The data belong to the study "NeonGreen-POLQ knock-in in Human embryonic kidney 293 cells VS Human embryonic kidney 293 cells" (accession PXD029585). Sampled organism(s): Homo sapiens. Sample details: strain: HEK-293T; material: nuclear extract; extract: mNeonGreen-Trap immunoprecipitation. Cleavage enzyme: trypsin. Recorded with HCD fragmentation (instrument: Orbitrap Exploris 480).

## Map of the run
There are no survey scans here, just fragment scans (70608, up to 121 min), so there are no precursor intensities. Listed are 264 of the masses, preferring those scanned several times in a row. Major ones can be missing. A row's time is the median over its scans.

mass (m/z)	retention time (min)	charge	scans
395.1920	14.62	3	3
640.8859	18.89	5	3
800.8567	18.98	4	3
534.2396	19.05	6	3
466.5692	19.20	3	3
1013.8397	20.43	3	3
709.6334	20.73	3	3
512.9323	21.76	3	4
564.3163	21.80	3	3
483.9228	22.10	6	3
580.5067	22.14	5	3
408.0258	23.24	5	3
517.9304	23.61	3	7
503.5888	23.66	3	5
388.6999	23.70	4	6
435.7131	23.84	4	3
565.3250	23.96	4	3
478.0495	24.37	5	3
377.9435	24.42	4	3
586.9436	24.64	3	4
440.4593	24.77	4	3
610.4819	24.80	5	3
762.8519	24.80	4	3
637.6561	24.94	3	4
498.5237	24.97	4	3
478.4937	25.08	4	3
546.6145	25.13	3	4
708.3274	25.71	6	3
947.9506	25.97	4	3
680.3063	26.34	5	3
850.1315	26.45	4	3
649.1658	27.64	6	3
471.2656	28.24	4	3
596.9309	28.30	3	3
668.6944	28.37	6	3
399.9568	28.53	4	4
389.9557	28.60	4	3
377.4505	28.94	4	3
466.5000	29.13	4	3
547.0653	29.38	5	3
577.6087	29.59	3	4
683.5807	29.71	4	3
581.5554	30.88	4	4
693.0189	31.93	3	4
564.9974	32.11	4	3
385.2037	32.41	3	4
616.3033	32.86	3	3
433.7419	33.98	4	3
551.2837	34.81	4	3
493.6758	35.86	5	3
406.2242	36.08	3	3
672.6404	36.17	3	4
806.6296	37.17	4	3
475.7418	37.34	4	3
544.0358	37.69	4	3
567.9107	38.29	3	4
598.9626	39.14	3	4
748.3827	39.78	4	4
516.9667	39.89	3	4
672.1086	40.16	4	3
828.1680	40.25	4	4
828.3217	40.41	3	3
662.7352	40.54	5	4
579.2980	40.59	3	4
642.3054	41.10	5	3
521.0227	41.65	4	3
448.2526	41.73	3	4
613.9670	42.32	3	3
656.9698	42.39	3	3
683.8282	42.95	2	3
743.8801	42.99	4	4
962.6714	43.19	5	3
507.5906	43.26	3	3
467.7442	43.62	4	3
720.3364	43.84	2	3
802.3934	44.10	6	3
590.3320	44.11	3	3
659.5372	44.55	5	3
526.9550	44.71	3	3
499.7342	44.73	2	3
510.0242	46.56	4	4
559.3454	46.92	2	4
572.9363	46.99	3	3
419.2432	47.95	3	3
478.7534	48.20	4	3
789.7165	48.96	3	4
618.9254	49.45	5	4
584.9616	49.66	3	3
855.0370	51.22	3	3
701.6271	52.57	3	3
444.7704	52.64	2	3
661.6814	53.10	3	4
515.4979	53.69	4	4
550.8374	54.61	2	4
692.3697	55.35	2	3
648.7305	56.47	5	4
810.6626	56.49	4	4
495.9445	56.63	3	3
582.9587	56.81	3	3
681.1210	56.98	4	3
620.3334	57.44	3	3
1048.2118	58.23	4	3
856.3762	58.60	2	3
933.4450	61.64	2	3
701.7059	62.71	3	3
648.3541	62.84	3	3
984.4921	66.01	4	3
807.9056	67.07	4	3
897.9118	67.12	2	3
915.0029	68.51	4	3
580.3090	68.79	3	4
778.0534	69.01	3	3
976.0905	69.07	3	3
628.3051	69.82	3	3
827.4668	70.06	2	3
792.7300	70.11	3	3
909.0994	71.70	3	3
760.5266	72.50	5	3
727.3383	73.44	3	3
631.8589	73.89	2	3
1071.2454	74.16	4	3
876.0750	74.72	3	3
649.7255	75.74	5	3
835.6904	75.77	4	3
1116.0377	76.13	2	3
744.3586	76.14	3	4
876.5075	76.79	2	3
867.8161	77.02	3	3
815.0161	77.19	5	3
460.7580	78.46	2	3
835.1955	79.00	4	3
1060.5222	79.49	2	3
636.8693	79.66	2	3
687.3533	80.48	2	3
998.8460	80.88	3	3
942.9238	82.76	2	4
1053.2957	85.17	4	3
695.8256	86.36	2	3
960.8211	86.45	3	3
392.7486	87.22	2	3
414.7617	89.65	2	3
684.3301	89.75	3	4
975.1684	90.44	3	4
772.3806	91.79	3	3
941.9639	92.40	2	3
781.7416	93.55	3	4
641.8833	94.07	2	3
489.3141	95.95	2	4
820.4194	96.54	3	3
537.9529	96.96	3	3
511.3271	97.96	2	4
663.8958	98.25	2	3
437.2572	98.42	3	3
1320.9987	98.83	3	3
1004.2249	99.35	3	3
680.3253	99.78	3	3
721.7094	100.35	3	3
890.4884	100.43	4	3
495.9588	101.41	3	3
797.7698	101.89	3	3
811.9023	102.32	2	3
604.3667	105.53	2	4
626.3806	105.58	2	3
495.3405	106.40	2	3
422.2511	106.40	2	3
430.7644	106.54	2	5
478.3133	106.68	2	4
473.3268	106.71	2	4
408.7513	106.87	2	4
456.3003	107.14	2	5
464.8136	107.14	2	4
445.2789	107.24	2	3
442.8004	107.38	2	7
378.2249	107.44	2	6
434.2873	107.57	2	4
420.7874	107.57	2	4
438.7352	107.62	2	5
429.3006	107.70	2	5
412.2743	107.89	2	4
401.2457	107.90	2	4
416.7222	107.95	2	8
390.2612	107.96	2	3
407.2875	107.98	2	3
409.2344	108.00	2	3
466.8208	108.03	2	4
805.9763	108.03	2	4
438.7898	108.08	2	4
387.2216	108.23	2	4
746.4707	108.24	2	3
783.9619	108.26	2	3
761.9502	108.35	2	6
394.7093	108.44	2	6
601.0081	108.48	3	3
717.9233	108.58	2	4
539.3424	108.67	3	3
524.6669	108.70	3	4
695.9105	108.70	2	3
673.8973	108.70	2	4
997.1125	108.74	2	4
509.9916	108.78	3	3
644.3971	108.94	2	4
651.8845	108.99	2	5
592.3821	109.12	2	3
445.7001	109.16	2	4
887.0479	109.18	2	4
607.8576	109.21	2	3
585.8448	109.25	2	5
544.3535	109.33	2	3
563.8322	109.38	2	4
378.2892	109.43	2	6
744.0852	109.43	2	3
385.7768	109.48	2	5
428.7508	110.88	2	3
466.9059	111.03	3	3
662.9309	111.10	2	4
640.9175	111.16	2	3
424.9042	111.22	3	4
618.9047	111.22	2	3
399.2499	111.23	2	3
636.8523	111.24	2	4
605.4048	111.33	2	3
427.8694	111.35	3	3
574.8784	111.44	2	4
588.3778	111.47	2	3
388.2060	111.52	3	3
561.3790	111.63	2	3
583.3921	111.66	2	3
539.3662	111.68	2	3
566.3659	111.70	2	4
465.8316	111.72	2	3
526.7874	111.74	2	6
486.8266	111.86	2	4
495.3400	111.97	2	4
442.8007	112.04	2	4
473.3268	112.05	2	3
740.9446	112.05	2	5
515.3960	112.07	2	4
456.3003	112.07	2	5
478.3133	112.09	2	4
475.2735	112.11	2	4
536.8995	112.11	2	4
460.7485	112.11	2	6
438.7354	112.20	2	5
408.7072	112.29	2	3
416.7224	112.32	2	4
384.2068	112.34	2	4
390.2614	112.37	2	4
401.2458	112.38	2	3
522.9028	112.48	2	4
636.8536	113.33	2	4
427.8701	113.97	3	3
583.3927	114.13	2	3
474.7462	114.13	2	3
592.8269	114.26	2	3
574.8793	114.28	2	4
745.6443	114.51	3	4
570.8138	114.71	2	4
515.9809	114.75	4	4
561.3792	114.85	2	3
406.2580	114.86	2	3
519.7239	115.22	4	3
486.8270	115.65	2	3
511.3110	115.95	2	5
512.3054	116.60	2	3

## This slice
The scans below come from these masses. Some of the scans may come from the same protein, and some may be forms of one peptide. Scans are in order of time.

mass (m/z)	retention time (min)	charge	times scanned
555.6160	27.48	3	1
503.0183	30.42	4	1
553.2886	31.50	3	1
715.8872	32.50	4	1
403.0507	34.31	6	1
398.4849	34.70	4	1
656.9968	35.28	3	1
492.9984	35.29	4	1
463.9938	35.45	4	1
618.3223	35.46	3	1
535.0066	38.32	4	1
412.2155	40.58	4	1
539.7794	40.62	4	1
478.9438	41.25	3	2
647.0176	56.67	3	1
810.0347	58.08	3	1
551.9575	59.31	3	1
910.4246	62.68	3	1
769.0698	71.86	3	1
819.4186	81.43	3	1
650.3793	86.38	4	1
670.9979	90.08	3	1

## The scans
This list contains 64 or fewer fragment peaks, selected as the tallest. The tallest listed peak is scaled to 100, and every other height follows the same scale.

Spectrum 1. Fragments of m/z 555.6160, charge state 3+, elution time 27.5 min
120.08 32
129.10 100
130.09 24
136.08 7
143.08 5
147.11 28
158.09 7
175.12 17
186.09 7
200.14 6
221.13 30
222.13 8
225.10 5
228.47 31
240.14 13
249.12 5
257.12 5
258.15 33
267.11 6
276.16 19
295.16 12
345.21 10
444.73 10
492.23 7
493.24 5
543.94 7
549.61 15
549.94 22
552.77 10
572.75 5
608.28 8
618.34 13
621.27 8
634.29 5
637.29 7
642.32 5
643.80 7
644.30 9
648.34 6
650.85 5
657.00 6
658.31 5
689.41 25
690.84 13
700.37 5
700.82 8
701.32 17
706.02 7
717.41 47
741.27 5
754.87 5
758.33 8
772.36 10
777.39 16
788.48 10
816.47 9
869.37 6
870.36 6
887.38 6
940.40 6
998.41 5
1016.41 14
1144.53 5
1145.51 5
Top candidate: QRLYSEVAEERER
Assignment confidence: 99%
From: Centrosomal protein of 131 kDa (CEP131, Q9UPN4)
Annotated peaks:
mz,ion
136.08,imm(Y)
158.09,y1-NH3
175.12,y1
295.16,y4²⁺
444.73,y7²⁺
549.61,prec-H2O³⁺
549.94,prec-NH3³⁺
552.77,y9²⁺
634.29,y10²⁺
648.34,b5
690.84,y11²⁺
701.32,y5-NH3
772.36,y6-NH3
777.39,b6
Probably mixed in: TFVRGGVVNAAKEEHETDEK/4 at m/z 554.78, with y1 147.11, b2 249.12, y2 276.16, y4 492.23, b6 618.34, y5 621.27, b7 717.41, y6 758.33, b8 816.47, y7 887.38

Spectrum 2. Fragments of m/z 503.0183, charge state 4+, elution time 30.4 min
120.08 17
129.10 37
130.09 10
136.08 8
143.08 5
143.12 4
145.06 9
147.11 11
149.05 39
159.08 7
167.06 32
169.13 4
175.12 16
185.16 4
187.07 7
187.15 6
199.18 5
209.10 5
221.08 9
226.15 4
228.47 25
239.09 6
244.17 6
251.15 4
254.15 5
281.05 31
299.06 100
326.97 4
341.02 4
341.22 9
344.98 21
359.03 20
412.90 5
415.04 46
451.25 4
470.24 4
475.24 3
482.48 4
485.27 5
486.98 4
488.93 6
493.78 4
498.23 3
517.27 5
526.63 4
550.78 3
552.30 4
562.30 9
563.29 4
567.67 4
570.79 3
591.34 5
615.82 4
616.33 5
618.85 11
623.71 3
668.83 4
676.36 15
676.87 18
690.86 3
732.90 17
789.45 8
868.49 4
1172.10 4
Top candidate: SGEGTLLDLHQQKEAARR
Assignment confidence: 99%
From: Centrosomal protein of 131 kDa (CEP131, Q9UPN4)
Annotated peaks:
mz,ion
145.06,b2
175.12,y1
412.90,y10³⁺
451.25,y11³⁺
485.27,y8-NH3²⁺
488.93,y12³⁺
493.78,y8²⁺
526.63,y13³⁺
562.30,y9²⁺
618.85,y10²⁺
676.36,y11²⁺
732.90,y12²⁺
789.45,y13²⁺
868.49,y15²⁺

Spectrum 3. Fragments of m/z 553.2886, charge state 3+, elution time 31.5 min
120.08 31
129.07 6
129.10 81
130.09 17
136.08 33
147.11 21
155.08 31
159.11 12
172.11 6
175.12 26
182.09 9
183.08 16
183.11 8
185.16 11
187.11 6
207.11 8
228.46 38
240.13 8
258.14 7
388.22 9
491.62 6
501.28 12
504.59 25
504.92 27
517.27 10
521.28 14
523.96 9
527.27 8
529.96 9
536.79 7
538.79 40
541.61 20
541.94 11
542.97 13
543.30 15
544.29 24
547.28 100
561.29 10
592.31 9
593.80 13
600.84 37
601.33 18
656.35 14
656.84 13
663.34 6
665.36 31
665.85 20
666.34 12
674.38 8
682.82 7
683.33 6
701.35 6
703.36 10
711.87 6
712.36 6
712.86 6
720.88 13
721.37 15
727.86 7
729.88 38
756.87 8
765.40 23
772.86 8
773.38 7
Top candidate: QAEELREQLEREK
Assignment confidence: 99%
From: Centrosomal protein of 131 kDa (CEP131, Q9UPN4)
Annotated peaks:
mz,ion
129.10,y1-H2O
130.09,y1-NH3
147.11,y1
172.11,a2
182.09,b2-H2O
183.08,b2-NH3
258.14,y2-H2O
544.29,y8²⁺
547.28,prec-H2O³⁺
561.29,y4
600.84,y9²⁺
656.35,y10-H2O²⁺
656.84,y10-NH3²⁺
665.36,y10²⁺
674.38,y5
683.33,b11-NH3²⁺
720.88,y11-H2O²⁺
721.37,y11-NH3²⁺
729.88,y11²⁺
765.40,y12²⁺

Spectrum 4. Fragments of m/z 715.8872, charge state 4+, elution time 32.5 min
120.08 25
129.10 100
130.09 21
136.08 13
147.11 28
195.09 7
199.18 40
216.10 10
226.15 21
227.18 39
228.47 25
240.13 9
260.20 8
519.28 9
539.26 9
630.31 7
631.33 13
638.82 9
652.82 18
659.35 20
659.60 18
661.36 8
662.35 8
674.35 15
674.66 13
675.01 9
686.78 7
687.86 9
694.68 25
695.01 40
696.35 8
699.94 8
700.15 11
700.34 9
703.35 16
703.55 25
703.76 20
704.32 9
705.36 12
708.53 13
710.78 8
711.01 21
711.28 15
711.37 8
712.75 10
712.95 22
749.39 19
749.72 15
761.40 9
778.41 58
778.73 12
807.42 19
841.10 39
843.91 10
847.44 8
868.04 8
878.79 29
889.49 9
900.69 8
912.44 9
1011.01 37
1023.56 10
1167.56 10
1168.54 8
Top candidate: LLITSSPKPQTSDRPTDKPHASLSQR
Assignment confidence: 90%
From: Histone-lysine N-methyltransferase, H3 lysine-36 specific (NSD1, Q96L73)
Annotated peaks:
mz,ion
199.18,a2
227.18,b2
659.35,y24⁴⁺
659.60,y24⁴⁺ M+1
661.36,y6
674.35,y18³⁺
749.39,y20³⁺
778.41,y21³⁺
807.42,y22³⁺
841.10,y23³⁺
878.79,y24³⁺
1011.01,y18²⁺
1023.56,y9

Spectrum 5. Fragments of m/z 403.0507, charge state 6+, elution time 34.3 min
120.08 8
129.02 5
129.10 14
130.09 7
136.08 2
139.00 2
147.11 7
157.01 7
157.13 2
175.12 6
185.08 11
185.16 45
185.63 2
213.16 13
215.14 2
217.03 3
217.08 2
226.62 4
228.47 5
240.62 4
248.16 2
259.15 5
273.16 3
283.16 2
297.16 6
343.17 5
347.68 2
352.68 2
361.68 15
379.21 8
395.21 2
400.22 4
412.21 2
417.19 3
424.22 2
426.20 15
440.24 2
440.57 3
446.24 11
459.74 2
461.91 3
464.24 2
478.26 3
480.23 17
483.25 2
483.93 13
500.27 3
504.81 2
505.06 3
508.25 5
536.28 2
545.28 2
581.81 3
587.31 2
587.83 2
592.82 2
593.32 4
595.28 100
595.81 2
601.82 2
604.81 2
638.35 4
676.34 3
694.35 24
Top candidate: RADHLEELLEQHRRPTPSTK
Assignment confidence: 90%
From: Centrosomal protein of 131 kDa (CEP131, Q9UPN4)
Annotated peaks:
mz,ion
129.10,y1-H2O
130.09,y1-NH3
147.11,y1
240.62,b4²⁺
248.16,y2
297.16,b5²⁺
343.17,b3
352.68,b6-H2O²⁺
361.68,b6²⁺
426.20,b7²⁺
446.24,y11³⁺
480.23,b4
483.93,y12³⁺
508.25,int(LEQH)
593.32,b5

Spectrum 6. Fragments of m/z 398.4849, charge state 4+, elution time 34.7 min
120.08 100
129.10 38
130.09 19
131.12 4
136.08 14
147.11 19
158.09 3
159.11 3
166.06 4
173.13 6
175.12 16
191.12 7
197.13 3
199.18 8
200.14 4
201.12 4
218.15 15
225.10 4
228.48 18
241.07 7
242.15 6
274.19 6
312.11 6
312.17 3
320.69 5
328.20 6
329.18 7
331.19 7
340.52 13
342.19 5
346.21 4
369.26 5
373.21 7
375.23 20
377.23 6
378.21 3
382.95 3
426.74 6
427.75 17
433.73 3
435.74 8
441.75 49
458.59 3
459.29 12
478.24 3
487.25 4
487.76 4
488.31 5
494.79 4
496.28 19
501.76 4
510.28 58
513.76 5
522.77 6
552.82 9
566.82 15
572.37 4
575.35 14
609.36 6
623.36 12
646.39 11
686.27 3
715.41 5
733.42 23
Top candidate: RGAGAARLEHLLQAK
Assignment confidence: 99%
From: Centrosomal protein of 131 kDa (CEP131, Q9UPN4)
Annotated peaks:
mz,ion
129.10,y1-H2O
130.09,y1-NH3
147.11,y1
200.14,y2-H2O
201.12,y2-NH3
218.15,y2
312.17,b7-NH3²⁺
320.69,b7²⁺
328.20,y3-H2O
329.18,y3-NH3
340.52,b10³⁺
342.19,b4
346.21,y3
377.23,b8²⁺
378.21,b11³⁺
441.75,b9²⁺
458.59,b13³⁺
459.29,y4
501.76,b10-NH3²⁺
510.28,b10²⁺
566.82,b11²⁺
572.37,y5
623.36,b12²⁺
Probably mixed in: FACHSASLTVR/3 at m/z 397.87, with y1 175.12, y2 274.19, y3 375.23, y5 575.35, y6 646.39, y7 733.42

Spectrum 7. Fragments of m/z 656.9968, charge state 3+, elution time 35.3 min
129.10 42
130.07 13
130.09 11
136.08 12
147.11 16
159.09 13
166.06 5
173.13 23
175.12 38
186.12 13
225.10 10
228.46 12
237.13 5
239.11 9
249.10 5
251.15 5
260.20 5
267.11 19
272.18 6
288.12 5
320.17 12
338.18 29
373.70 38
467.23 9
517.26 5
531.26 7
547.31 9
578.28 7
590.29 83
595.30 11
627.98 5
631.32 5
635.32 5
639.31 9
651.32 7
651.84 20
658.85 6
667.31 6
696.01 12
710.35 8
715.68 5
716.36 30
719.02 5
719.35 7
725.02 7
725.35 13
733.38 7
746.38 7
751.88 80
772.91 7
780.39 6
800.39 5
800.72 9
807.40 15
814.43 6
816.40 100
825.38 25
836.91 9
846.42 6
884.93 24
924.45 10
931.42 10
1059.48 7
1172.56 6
Top candidate: SLHEAELLQSDERASQR
Assignment confidence: 99%
From: Centrosomal protein of 131 kDa (CEP131, Q9UPN4)
Annotated peaks:
mz,ion
173.13,a2
175.12,y1
239.11,int(HE-CO)
249.10,int(HE-H2O)
251.15,int(LH)
267.11,int(HE)
320.17,b3-H2O
338.18,b3
373.70,y6²⁺
590.29,y15³⁺
595.30,y10²⁺
627.98,y16³⁺
651.32,prec-NH3³⁺
651.84,y11²⁺
716.36,y12²⁺
746.38,y6
751.88,y13²⁺
780.39,b7
807.40,y14-H2O²⁺
816.40,y14²⁺
825.38,b15-NH3²⁺
884.93,y15²⁺
931.42,y8-NH3
1059.48,y9-NH3
1172.56,y10-NH3
Probably mixed in: SHIRTDDVHAKDNTRPGANSPEM(ox)WSEAIK/5 at m/z 656.52, with y1 147.11, b2 225.10, y2 260.20, y5 547.31, b6 710.35, y6 733.38, b8 924.45

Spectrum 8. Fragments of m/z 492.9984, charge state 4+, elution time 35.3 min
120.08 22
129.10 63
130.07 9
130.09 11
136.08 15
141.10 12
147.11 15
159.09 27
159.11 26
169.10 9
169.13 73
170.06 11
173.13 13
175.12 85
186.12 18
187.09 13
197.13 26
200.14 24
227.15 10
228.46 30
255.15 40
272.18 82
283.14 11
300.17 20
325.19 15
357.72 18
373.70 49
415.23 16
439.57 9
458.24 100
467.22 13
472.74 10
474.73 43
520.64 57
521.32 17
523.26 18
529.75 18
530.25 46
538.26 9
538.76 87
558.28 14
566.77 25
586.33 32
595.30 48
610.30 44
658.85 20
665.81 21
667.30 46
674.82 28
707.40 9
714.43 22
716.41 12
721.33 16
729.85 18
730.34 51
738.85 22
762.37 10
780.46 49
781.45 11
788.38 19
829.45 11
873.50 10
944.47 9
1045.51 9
The same neutral mass as scan 7, at another charge and at about the same time. Shared peaks include scan 7's y1, y6²⁺ and y10²⁺.
Top candidate: SLHEAELLQSDERASQR
Assignment confidence: 99%
From: Centrosomal protein of 131 kDa (CEP131, Q9UPN4)
Annotated peaks:
mz,ion
173.13,a2
175.12,y1
300.17,y5-H2O²⁺
373.70,y6²⁺
474.73,y8²⁺
529.75,y9-H2O²⁺
530.25,y9-NH3²⁺
538.26,b5
538.76,y9²⁺
595.30,y10²⁺
667.30,b6
762.37,b7-H2O

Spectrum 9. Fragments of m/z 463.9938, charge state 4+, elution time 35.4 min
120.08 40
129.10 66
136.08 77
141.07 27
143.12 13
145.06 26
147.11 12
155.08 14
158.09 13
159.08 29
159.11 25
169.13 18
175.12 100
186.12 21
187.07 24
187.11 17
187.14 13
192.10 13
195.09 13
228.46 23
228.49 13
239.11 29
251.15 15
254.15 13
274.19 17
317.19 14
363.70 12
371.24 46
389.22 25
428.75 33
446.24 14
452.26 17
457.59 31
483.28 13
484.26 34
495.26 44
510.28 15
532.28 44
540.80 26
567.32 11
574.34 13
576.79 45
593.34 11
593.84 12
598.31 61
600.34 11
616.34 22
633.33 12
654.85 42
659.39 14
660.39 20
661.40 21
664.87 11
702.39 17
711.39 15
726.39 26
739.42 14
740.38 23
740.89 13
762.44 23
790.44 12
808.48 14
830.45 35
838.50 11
Relative to scan 2, this peptide measures about 156.10 Da lighter. The peaks in common include that scan's b2 and y1. Moved by the same mass, divided by the ion's charge: that scan's y9²⁺ to 484.26 (y8²⁺ here), y10²⁺ to 540.80 (y9²⁺ here), y11²⁺ to 598.31 (y10²⁺ here), y12²⁺ to 654.85 (y11²⁺ here), y13²⁺ to 711.39 (y12²⁺ here).
Top candidate: SGEGTLLDLHQQKEAAR
Assignment confidence: 99%
From: Centrosomal protein of 131 kDa (CEP131, Q9UPN4)
Annotated peaks:
mz,ion
145.06,b2
158.09,y1-NH3
175.12,y1
317.19,y3
446.24,y4
484.26,y8²⁺
532.28,y9-NH3²⁺
540.80,y9²⁺
574.34,y5
598.31,y10²⁺
654.85,y11²⁺
702.39,y6
711.39,y12²⁺
790.44,y14²⁺
830.45,y7

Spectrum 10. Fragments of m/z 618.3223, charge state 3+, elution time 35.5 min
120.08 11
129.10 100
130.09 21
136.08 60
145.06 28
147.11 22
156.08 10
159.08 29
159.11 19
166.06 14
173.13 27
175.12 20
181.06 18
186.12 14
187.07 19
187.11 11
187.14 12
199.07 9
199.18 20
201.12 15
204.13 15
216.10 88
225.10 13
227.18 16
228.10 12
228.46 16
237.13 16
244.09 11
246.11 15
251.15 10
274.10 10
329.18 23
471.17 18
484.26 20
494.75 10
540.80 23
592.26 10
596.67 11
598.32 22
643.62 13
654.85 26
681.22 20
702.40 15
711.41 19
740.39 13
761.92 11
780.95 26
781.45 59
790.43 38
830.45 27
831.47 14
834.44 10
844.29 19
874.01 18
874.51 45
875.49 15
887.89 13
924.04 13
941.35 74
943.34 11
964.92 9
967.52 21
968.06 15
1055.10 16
The same neutral mass as scan 9, in a different charge state and at about the same time. Shared peaks include scan 9's b2, y1, y7, y8²⁺, y9²⁺, y10²⁺, y11²⁺ and y14²⁺.
Top candidate: SGEGTLLDLHQQKEAAR
Assignment confidence: 99%
From: Centrosomal protein of 131 kDa (CEP131, Q9UPN4)
Annotated peaks:
mz,ion
145.06,b2
175.12,y1
246.11,a3
274.10,b3
484.26,y8²⁺
540.80,y9²⁺
598.32,y10²⁺
654.85,y11²⁺
761.92,y13²⁺
790.43,y14²⁺
830.45,y7

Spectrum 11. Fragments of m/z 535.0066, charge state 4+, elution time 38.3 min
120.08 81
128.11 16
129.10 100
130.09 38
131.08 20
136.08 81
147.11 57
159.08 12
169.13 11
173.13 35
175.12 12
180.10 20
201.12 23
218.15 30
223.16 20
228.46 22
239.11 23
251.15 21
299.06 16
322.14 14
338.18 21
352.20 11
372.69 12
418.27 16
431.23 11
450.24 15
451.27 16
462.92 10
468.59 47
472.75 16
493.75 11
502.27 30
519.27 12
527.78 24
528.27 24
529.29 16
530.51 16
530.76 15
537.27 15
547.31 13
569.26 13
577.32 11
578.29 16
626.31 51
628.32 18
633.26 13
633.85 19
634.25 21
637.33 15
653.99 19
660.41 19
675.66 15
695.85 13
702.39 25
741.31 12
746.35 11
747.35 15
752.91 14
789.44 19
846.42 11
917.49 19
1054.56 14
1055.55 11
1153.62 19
Top candidate: QEFEDRLAASEEETRQAK
Assignment confidence: 90%
From: Centrosomal protein of 131 kDa (CEP131, Q9UPN4)
Annotated peaks:
mz,ion
120.08,imm(F)
129.10,y1-H2O
130.09,y1-NH3
147.11,y1
201.12,y2-NH3
218.15,y2
530.51,prec-H2O⁴⁺
530.76,b9²⁺
578.29,y15³⁺

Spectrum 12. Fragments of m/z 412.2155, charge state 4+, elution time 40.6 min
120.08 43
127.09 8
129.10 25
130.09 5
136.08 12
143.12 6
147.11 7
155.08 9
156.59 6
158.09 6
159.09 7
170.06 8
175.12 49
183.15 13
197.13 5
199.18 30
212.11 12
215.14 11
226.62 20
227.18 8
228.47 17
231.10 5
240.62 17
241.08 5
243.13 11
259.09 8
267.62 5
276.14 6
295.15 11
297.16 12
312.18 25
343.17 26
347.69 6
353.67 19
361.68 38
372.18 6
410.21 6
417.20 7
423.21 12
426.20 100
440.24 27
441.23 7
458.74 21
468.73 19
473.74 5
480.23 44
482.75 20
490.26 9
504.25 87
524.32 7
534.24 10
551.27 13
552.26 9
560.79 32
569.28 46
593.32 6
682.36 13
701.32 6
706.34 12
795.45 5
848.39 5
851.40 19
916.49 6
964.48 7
Relative to scan 5, the neutral mass is about 767.43 Da lighter. The peaks in common include scan 5's b3, b4, b4²⁺, b5, b5²⁺, b6²⁺ and b7²⁺.
Top candidate: RADHLEELLEQHR
Assignment confidence: 99%
From: Centrosomal protein of 131 kDa (CEP131, Q9UPN4)
Annotated peaks:
mz,ion
156.59,y2²⁺
158.09,y1-NH3
175.12,y1
199.18,int(LL-CO)
212.11,y3-NH3²⁺
215.14,int(LE-CO)
227.18,int(LL)
231.10,int(EE-CO)
240.62,b4²⁺
241.08,int(EE-H2O)
243.13,int(LE)
259.09,int(EE)
276.14,y4-H2O²⁺
295.15,y2-NH3
297.16,b5²⁺
312.18,y2
343.17,b3
361.68,b6²⁺
372.18,int(LEE)
417.20,b7-H2O²⁺
423.21,y3-NH3
426.20,b7²⁺
440.24,y3
473.74,b8-H2O²⁺
480.23,b4
482.75,b8²⁺
551.27,y4-H2O
552.26,y4-NH3
569.28,y4
593.32,b5
682.36,y5
795.45,y6
851.40,b7
964.48,b8

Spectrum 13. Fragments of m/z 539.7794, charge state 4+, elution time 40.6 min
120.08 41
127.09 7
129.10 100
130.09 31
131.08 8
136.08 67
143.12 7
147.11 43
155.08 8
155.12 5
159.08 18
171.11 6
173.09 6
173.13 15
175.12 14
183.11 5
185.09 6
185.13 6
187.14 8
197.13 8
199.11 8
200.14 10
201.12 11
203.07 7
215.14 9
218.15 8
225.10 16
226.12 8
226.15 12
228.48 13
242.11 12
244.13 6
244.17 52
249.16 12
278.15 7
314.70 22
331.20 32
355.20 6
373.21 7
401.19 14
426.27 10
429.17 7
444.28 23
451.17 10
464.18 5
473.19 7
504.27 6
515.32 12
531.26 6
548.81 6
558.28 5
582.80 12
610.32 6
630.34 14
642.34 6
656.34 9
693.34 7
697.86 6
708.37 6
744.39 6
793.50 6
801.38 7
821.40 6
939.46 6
Top candidate: ASTLVHKPQSDFTNDALSPK
Assignment confidence: 99%
From: Histone-lysine N-methyltransferase, H3 lysine-36 specific (NSD1, Q96L73)
Annotated peaks:
mz,ion
120.08,imm(F)
129.10,y1-H2O
130.09,y1-NH3
131.08,a2
147.11,y1
159.08,b2
173.13,int(LS-CO)
183.11,int(LS-H2O)
185.09,int(SP)
185.13,int(AL)
187.14,int(TL-CO)
197.13,int(TL-H2O)
201.12,int(LS)
203.07,int(SD)
215.14,int(TL)
226.12,int(PQ)
226.15,y2-H2O
242.11,b3-H2O
244.17,y2
249.16,y5-H2O²⁺
331.20,y3
355.20,b4-H2O
373.21,b4
426.27,y4-H2O
444.28,y4
515.32,y5
582.80,b11²⁺
630.34,y6
656.34,b12²⁺
697.86,b13-H2O²⁺
744.39,y7
821.40,b15²⁺

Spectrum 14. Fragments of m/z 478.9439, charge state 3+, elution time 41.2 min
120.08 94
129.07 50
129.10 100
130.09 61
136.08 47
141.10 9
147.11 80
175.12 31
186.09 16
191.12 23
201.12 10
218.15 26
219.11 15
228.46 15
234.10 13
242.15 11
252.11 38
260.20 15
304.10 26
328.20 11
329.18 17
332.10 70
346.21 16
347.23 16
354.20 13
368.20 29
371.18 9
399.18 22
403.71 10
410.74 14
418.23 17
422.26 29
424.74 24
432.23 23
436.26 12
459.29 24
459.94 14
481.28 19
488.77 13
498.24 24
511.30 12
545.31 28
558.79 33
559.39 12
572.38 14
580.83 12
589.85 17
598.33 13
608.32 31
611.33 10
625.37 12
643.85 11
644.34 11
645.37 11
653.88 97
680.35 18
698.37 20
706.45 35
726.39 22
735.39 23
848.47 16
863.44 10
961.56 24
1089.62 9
Against scan 6, this peptide measures about 156.10 Da lighter. Shared peaks include scan 6's y1, y2, y3, y4 and y5. Shifted by that mass, divided by the ion's charge: scan 6's b4 to 186.09 (b3 here), b10²⁺ to 432.23 (b9²⁺ here), b11²⁺ to 488.77 (b10²⁺ here), b12²⁺ to 545.31 (b11²⁺ here).
Top candidate: GAGAARLEHLLQAK
Assignment confidence: 99%
From: Centrosomal protein of 131 kDa (CEP131, Q9UPN4)
Annotated peaks:
mz,ion
129.07,b2
129.10,y1-H2O
130.09,y1-NH3
147.11,y1
186.09,b3
201.12,y2-NH3
218.15,y2
328.20,y3-H2O
329.18,y3-NH3
346.21,y3
410.74,y7-H2O²⁺
432.23,b9²⁺
436.26,y12³⁺
459.29,y4
459.94,y13³⁺
488.77,b10²⁺
545.31,b11²⁺
572.38,y5
589.85,y10²⁺
625.37,y11²⁺
645.37,y12-NH3²⁺
653.88,y12²⁺
726.39,b8
863.44,b9
1089.62,b11

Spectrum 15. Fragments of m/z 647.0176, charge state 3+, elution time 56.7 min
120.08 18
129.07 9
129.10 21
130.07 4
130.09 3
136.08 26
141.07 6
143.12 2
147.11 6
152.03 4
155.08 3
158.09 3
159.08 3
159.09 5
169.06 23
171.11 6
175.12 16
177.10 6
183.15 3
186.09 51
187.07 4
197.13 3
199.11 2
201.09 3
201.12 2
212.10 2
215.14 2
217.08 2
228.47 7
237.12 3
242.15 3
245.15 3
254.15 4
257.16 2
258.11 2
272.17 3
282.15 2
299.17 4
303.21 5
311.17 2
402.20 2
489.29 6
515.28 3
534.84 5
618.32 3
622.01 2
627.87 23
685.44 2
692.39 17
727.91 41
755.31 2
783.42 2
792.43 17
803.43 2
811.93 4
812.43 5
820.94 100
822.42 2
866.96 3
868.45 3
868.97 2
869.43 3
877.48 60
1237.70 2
Top candidate: GQLGEAEGENLRLQGLVR
Assignment confidence: 99%
From: Centrosomal protein of 131 kDa (CEP131, Q9UPN4)
Annotated peaks:
mz,ion
143.12,int(LG-CO)
158.09,a2
159.08,int(GE-CO)
169.06,b2-NH3
171.11,int(LG)
175.12,y1
186.09,b2
187.07,int(GE)
201.09,int(EA)
242.15,int(QL)
257.16,y2-NH3
258.11,int(GEA)
282.15,b3-NH3
299.17,b3
534.84,y9²⁺
627.87,y11²⁺
685.44,y6
692.39,y12²⁺
727.91,y13²⁺
783.42,y14-H2O²⁺
792.43,y14²⁺
811.93,y15-H2O²⁺
812.43,y15-NH3²⁺
820.94,y15²⁺
868.97,y16-NH3²⁺
877.48,y16²⁺
1237.70,y11-NH3

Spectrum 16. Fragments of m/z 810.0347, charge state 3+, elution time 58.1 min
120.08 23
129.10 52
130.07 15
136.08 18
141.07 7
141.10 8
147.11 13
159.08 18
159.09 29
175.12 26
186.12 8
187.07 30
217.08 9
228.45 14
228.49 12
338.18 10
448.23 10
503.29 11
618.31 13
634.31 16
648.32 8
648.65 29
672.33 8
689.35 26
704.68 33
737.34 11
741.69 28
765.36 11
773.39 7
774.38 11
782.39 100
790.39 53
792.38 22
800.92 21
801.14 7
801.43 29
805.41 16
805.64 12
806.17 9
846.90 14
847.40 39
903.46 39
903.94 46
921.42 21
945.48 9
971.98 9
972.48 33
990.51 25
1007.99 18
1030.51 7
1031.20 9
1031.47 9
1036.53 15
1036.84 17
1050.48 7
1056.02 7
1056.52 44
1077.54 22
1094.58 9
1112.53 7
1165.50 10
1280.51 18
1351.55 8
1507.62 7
Top candidate: GRYAWASEEDDASSLTADNLEK
Assignment confidence: 99%
From: a variant or close relative of Centrosomal protein of 131 kDa (CEP131, Q9UPN4)
Annotated peaks:
mz,ion
129.10,y1-H2O
136.08,imm(Y)
147.11,y1
159.09,imm(W)
448.23,b4
503.29,y4
618.31,y5
634.31,b5
689.35,y6
774.38,b7-H2O
790.39,y7
792.38,b7
921.42,b8
990.51,y9
1050.48,b9
1077.54,y10
1165.50,b10
1280.51,b11
1351.55,b12
1507.62,b14-H2O

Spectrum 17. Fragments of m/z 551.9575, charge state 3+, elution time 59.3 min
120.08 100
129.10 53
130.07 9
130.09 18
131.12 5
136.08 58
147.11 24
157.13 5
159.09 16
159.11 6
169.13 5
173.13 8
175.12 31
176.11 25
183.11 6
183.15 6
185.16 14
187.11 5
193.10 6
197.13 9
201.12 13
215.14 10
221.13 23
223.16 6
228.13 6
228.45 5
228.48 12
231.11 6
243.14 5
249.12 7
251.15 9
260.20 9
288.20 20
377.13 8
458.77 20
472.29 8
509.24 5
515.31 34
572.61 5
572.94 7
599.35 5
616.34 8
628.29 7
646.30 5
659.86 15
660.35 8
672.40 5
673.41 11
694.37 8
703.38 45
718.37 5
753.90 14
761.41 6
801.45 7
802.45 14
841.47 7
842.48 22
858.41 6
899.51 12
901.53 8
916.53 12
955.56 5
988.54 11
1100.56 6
Top candidate: FTSSSDIPVEFIRR
Assignment confidence: 99%
From: Protein C3orf33 (C3orf33, Q6P1S2)
Annotated peaks:
mz,ion
120.08,imm(F)
175.12,y1
221.13,a2
231.11,b2-H2O
249.12,b2
377.13,int(SSSD)
458.77,y7²⁺
515.31,y8²⁺
616.34,y10²⁺
659.86,y11²⁺
694.37,y12-H2O²⁺
703.38,y12²⁺
753.90,y13²⁺
802.45,y6-NH3
899.51,y7-NH3
916.53,y7

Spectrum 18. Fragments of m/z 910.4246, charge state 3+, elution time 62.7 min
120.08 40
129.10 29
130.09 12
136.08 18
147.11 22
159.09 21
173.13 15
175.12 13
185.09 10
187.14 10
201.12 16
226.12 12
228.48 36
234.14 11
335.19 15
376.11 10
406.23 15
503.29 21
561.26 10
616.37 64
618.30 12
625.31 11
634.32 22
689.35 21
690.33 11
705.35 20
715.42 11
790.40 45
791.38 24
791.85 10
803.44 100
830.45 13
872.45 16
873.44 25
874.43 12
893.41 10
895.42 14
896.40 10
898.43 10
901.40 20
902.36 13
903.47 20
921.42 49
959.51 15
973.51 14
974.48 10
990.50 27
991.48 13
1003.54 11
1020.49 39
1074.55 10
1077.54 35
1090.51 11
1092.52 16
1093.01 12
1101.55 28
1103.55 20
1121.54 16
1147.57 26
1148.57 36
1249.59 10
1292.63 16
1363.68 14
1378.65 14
Top candidate: GRYAWASEVTTEDDASSLTADNLEK
Assignment confidence: 99%
From: Centrosomal protein of 131 kDa (CEP131, Q9UPN4)
Annotated peaks:
mz,ion
129.10,y1-H2O
130.09,y1-NH3
136.08,imm(Y)
147.11,y1
159.09,imm(W)
503.29,y4
561.26,b10²⁺
618.30,y5
634.32,b5
689.35,y6
705.35,b6
790.40,y7
896.40,y17-NH3²⁺
903.47,y8
921.42,b8
990.50,y9
1020.49,b9
1077.54,y10
1121.54,b10
1148.57,y11
1378.65,y13
Probably mixed in: SLSRPTTETQFSNMGMEDVPLATSK/3 at m/z 909.77, with b2 201.12, y2 234.14, y3 335.19, y4 406.23, y6 616.37, b8 872.45, y9 959.51, b10 1101.55, y11 1147.57

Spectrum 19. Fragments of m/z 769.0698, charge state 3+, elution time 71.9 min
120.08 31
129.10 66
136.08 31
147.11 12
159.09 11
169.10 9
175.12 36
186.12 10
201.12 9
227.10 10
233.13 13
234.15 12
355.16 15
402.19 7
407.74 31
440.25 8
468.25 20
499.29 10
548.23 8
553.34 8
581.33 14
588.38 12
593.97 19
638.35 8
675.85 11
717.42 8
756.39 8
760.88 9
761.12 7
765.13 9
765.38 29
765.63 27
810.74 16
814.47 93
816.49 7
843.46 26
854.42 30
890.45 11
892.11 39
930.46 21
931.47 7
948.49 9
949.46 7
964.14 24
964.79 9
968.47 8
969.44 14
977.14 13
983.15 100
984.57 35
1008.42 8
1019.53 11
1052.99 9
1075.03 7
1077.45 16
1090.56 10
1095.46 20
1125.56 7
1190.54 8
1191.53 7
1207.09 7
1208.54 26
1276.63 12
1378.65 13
Top candidate: KEFETSNGDSLLGLPEGALISK
Assignment confidence: 90%
From: Histone-lysine N-methyltransferase, H3 lysine-36 specific (NSD1, Q96L73)
Annotated peaks:
mz,ion
120.08,imm(F)
129.10,y1-H2O
147.11,y1
234.15,y2
355.16,int(PEGA)
407.74,y8²⁺
468.25,int(PEGAL)
548.23,b10²⁺
581.33,int(PEGALI)
717.42,y7
814.47,y8
984.57,y10
1008.42,b9
1077.45,b10-H2O
1095.46,b10
1190.54,b11-H2O
1191.53,b11-NH3
1208.54,b11
1378.65,b13

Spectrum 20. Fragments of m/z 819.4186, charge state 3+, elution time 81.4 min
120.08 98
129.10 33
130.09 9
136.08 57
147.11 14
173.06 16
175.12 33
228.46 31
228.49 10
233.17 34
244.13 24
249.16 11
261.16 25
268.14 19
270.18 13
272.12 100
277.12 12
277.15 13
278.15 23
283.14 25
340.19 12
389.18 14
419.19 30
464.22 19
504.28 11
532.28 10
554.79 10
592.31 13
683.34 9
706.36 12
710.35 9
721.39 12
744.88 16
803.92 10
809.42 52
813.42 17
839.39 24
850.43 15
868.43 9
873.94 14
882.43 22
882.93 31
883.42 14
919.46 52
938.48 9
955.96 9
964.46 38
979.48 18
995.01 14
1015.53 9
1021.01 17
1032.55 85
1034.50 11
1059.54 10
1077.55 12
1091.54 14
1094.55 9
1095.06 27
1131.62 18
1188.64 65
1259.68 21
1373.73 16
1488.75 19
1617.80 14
Top candidate: (pyro)-QRAELEELRQQLEESSSALTR
Assignment confidence: 99%
From: Centrosomal protein of 131 kDa (CEP131, Q9UPN4)
Annotated peaks:
mz,ion
175.12,y1
268.14,b2
554.79,b9²⁺
710.35,b6
721.39,y7
803.92,b13²⁺
813.42,prec-H2O³⁺
839.39,b7
850.43,y8
868.43,b14²⁺
873.94,y15²⁺
938.48,y16²⁺
979.48,y9
995.01,y17²⁺
1034.50,b18²⁺
1059.54,y18²⁺
1091.54,b9-NH3
1095.06,y19²⁺
Probably mixed in: DGVFLYFEDNAGVIVNNKGEMK/3 at m/z 820.40, with y1 147.11, b2 173.06, b3 272.12, y2 278.15, b4 419.19, y4 464.22, b5 532.28, y5 592.31, y6 706.36, y8 919.46, y9 1032.55, y10 1131.62, y11 1188.64, y12 1259.68, y13 1373.73, y14 1488.75, y15 1617.80

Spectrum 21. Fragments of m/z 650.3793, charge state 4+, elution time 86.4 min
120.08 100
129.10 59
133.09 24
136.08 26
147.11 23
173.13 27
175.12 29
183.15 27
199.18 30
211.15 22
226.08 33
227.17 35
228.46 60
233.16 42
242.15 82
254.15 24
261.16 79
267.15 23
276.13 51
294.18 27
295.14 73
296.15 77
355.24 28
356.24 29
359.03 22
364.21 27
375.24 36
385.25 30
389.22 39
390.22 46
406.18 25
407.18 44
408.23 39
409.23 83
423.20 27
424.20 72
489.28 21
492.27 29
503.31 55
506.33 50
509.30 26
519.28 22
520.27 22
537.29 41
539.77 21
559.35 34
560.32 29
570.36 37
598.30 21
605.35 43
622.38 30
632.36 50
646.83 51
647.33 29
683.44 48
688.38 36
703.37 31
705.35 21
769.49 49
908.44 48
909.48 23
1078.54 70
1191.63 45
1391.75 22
Top candidate: RITENGLEIEHIPITLPIIASLR
Assignment confidence: 60%
From: Protein C3orf33 (C3orf33, Q6P1S2), if the peptide is right
Annotated peaks:
mz,ion
175.12,y1
385.25,y7²⁺
559.35,y5
646.83,b11²⁺
703.37,b12²⁺
769.49,y7

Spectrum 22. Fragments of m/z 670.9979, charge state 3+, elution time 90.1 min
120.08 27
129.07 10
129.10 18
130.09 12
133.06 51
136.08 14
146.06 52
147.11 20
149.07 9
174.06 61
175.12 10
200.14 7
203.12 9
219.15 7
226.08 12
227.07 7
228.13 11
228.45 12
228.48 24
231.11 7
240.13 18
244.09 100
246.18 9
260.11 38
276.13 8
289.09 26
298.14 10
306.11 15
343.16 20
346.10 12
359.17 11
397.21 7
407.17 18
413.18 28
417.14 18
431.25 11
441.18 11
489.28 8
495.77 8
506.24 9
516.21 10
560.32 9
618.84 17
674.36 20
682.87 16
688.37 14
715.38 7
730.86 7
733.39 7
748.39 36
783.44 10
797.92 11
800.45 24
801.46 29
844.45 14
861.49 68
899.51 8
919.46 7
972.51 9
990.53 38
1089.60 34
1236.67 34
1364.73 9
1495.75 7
Top candidate: (ac)-MDQVMQFVEPSRQFVK
Assignment confidence: 99%
From: Protein transport protein Sec61 subunit gamma (SEC61G, P60059)
Annotated peaks:
mz,ion
120.08,imm(F)
129.10,y1-H2O
130.09,y1-NH3
146.06,a1
147.11,y1
174.06,b1
200.14,int(QV-CO)
203.12,int(VM-CO)
228.13,int(QV)
231.11,int(VM)
244.09,int(DQ)
246.18,y2
260.11,int(MQ)
276.13,int(QF)
289.09,b2
343.16,int(DQV)
359.17,int(QVM)
407.17,int(MQF)
417.14,b3
431.25,y7²⁺
495.77,y8²⁺
506.24,int(VMQF)
516.21,b4
618.84,y10²⁺
674.36,y11-NH3²⁺
682.87,y11²⁺
748.39,y12²⁺
797.92,y13²⁺
861.49,y7
919.46,y15²⁺
972.51,y8-H2O
990.53,y8
1089.60,y9
1236.67,y10
1364.73,y11
1495.75,y12

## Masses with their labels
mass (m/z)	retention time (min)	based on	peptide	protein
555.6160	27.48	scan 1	QRLYSEVAEERER	CEP131
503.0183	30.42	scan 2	SGEGTLLDLHQQKEAARR	CEP131
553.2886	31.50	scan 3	QAEELREQLEREK	CEP131
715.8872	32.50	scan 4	LLITSSPKPQTSDRPTDKPHASLSQR	NSD1
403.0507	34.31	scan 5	RADHLEELLEQHRRPTPSTK	CEP131
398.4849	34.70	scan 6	RGAGAARLEHLLQAK	CEP131
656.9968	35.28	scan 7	SLHEAELLQSDERASQR	CEP131
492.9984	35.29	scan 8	SLHEAELLQSDERASQR	CEP131
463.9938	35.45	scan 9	SGEGTLLDLHQQKEAAR	CEP131
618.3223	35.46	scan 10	SGEGTLLDLHQQKEAAR	CEP131
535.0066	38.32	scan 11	QEFEDRLAASEEETRQAK	CEP131
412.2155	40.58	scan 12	RADHLEELLEQHR	CEP131
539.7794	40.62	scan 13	ASTLVHKPQSDFTNDALSPK	NSD1
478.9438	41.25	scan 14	GAGAARLEHLLQAK	CEP131
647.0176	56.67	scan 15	GQLGEAEGENLRLQGLVR	CEP131
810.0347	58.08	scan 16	GRYAWASEEDDASSLTADNLEK	a variant or close relative of CEP131
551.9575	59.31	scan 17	FTSSSDIPVEFIRR	C3orf33
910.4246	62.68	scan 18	GRYAWASEVTTEDDASSLTADNLEK	CEP131
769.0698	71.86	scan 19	KEFETSNGDSLLGLPEGALISK	NSD1
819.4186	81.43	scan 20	(pyro)-QRAELEELRQQLEESSSALTR	CEP131
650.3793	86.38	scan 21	RITENGLEIEHIPITLPIIASLR (uncertain)	C3orf33, if the peptide is right
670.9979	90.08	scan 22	(ac)-MDQVMQFVEPSRQFVK	SEC61G

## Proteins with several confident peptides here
- Scans 1, 2, 3, 5, 6, 7, 8, 9, 10, 11, 12, 14, 15, 16, 18 and 20: 14 peptides of Centrosomal protein of 131 kDa (CEP131, Q9UPN4) or of its close relatives.
- Scans 4, 13 and 19: 3 peptides of Histone-lysine N-methyltransferase, H3 lysine-36 specific (NSD1, Q96L73). These scans cover residues 580-601, 735-754 and 2392-2417 of its 2696 residues.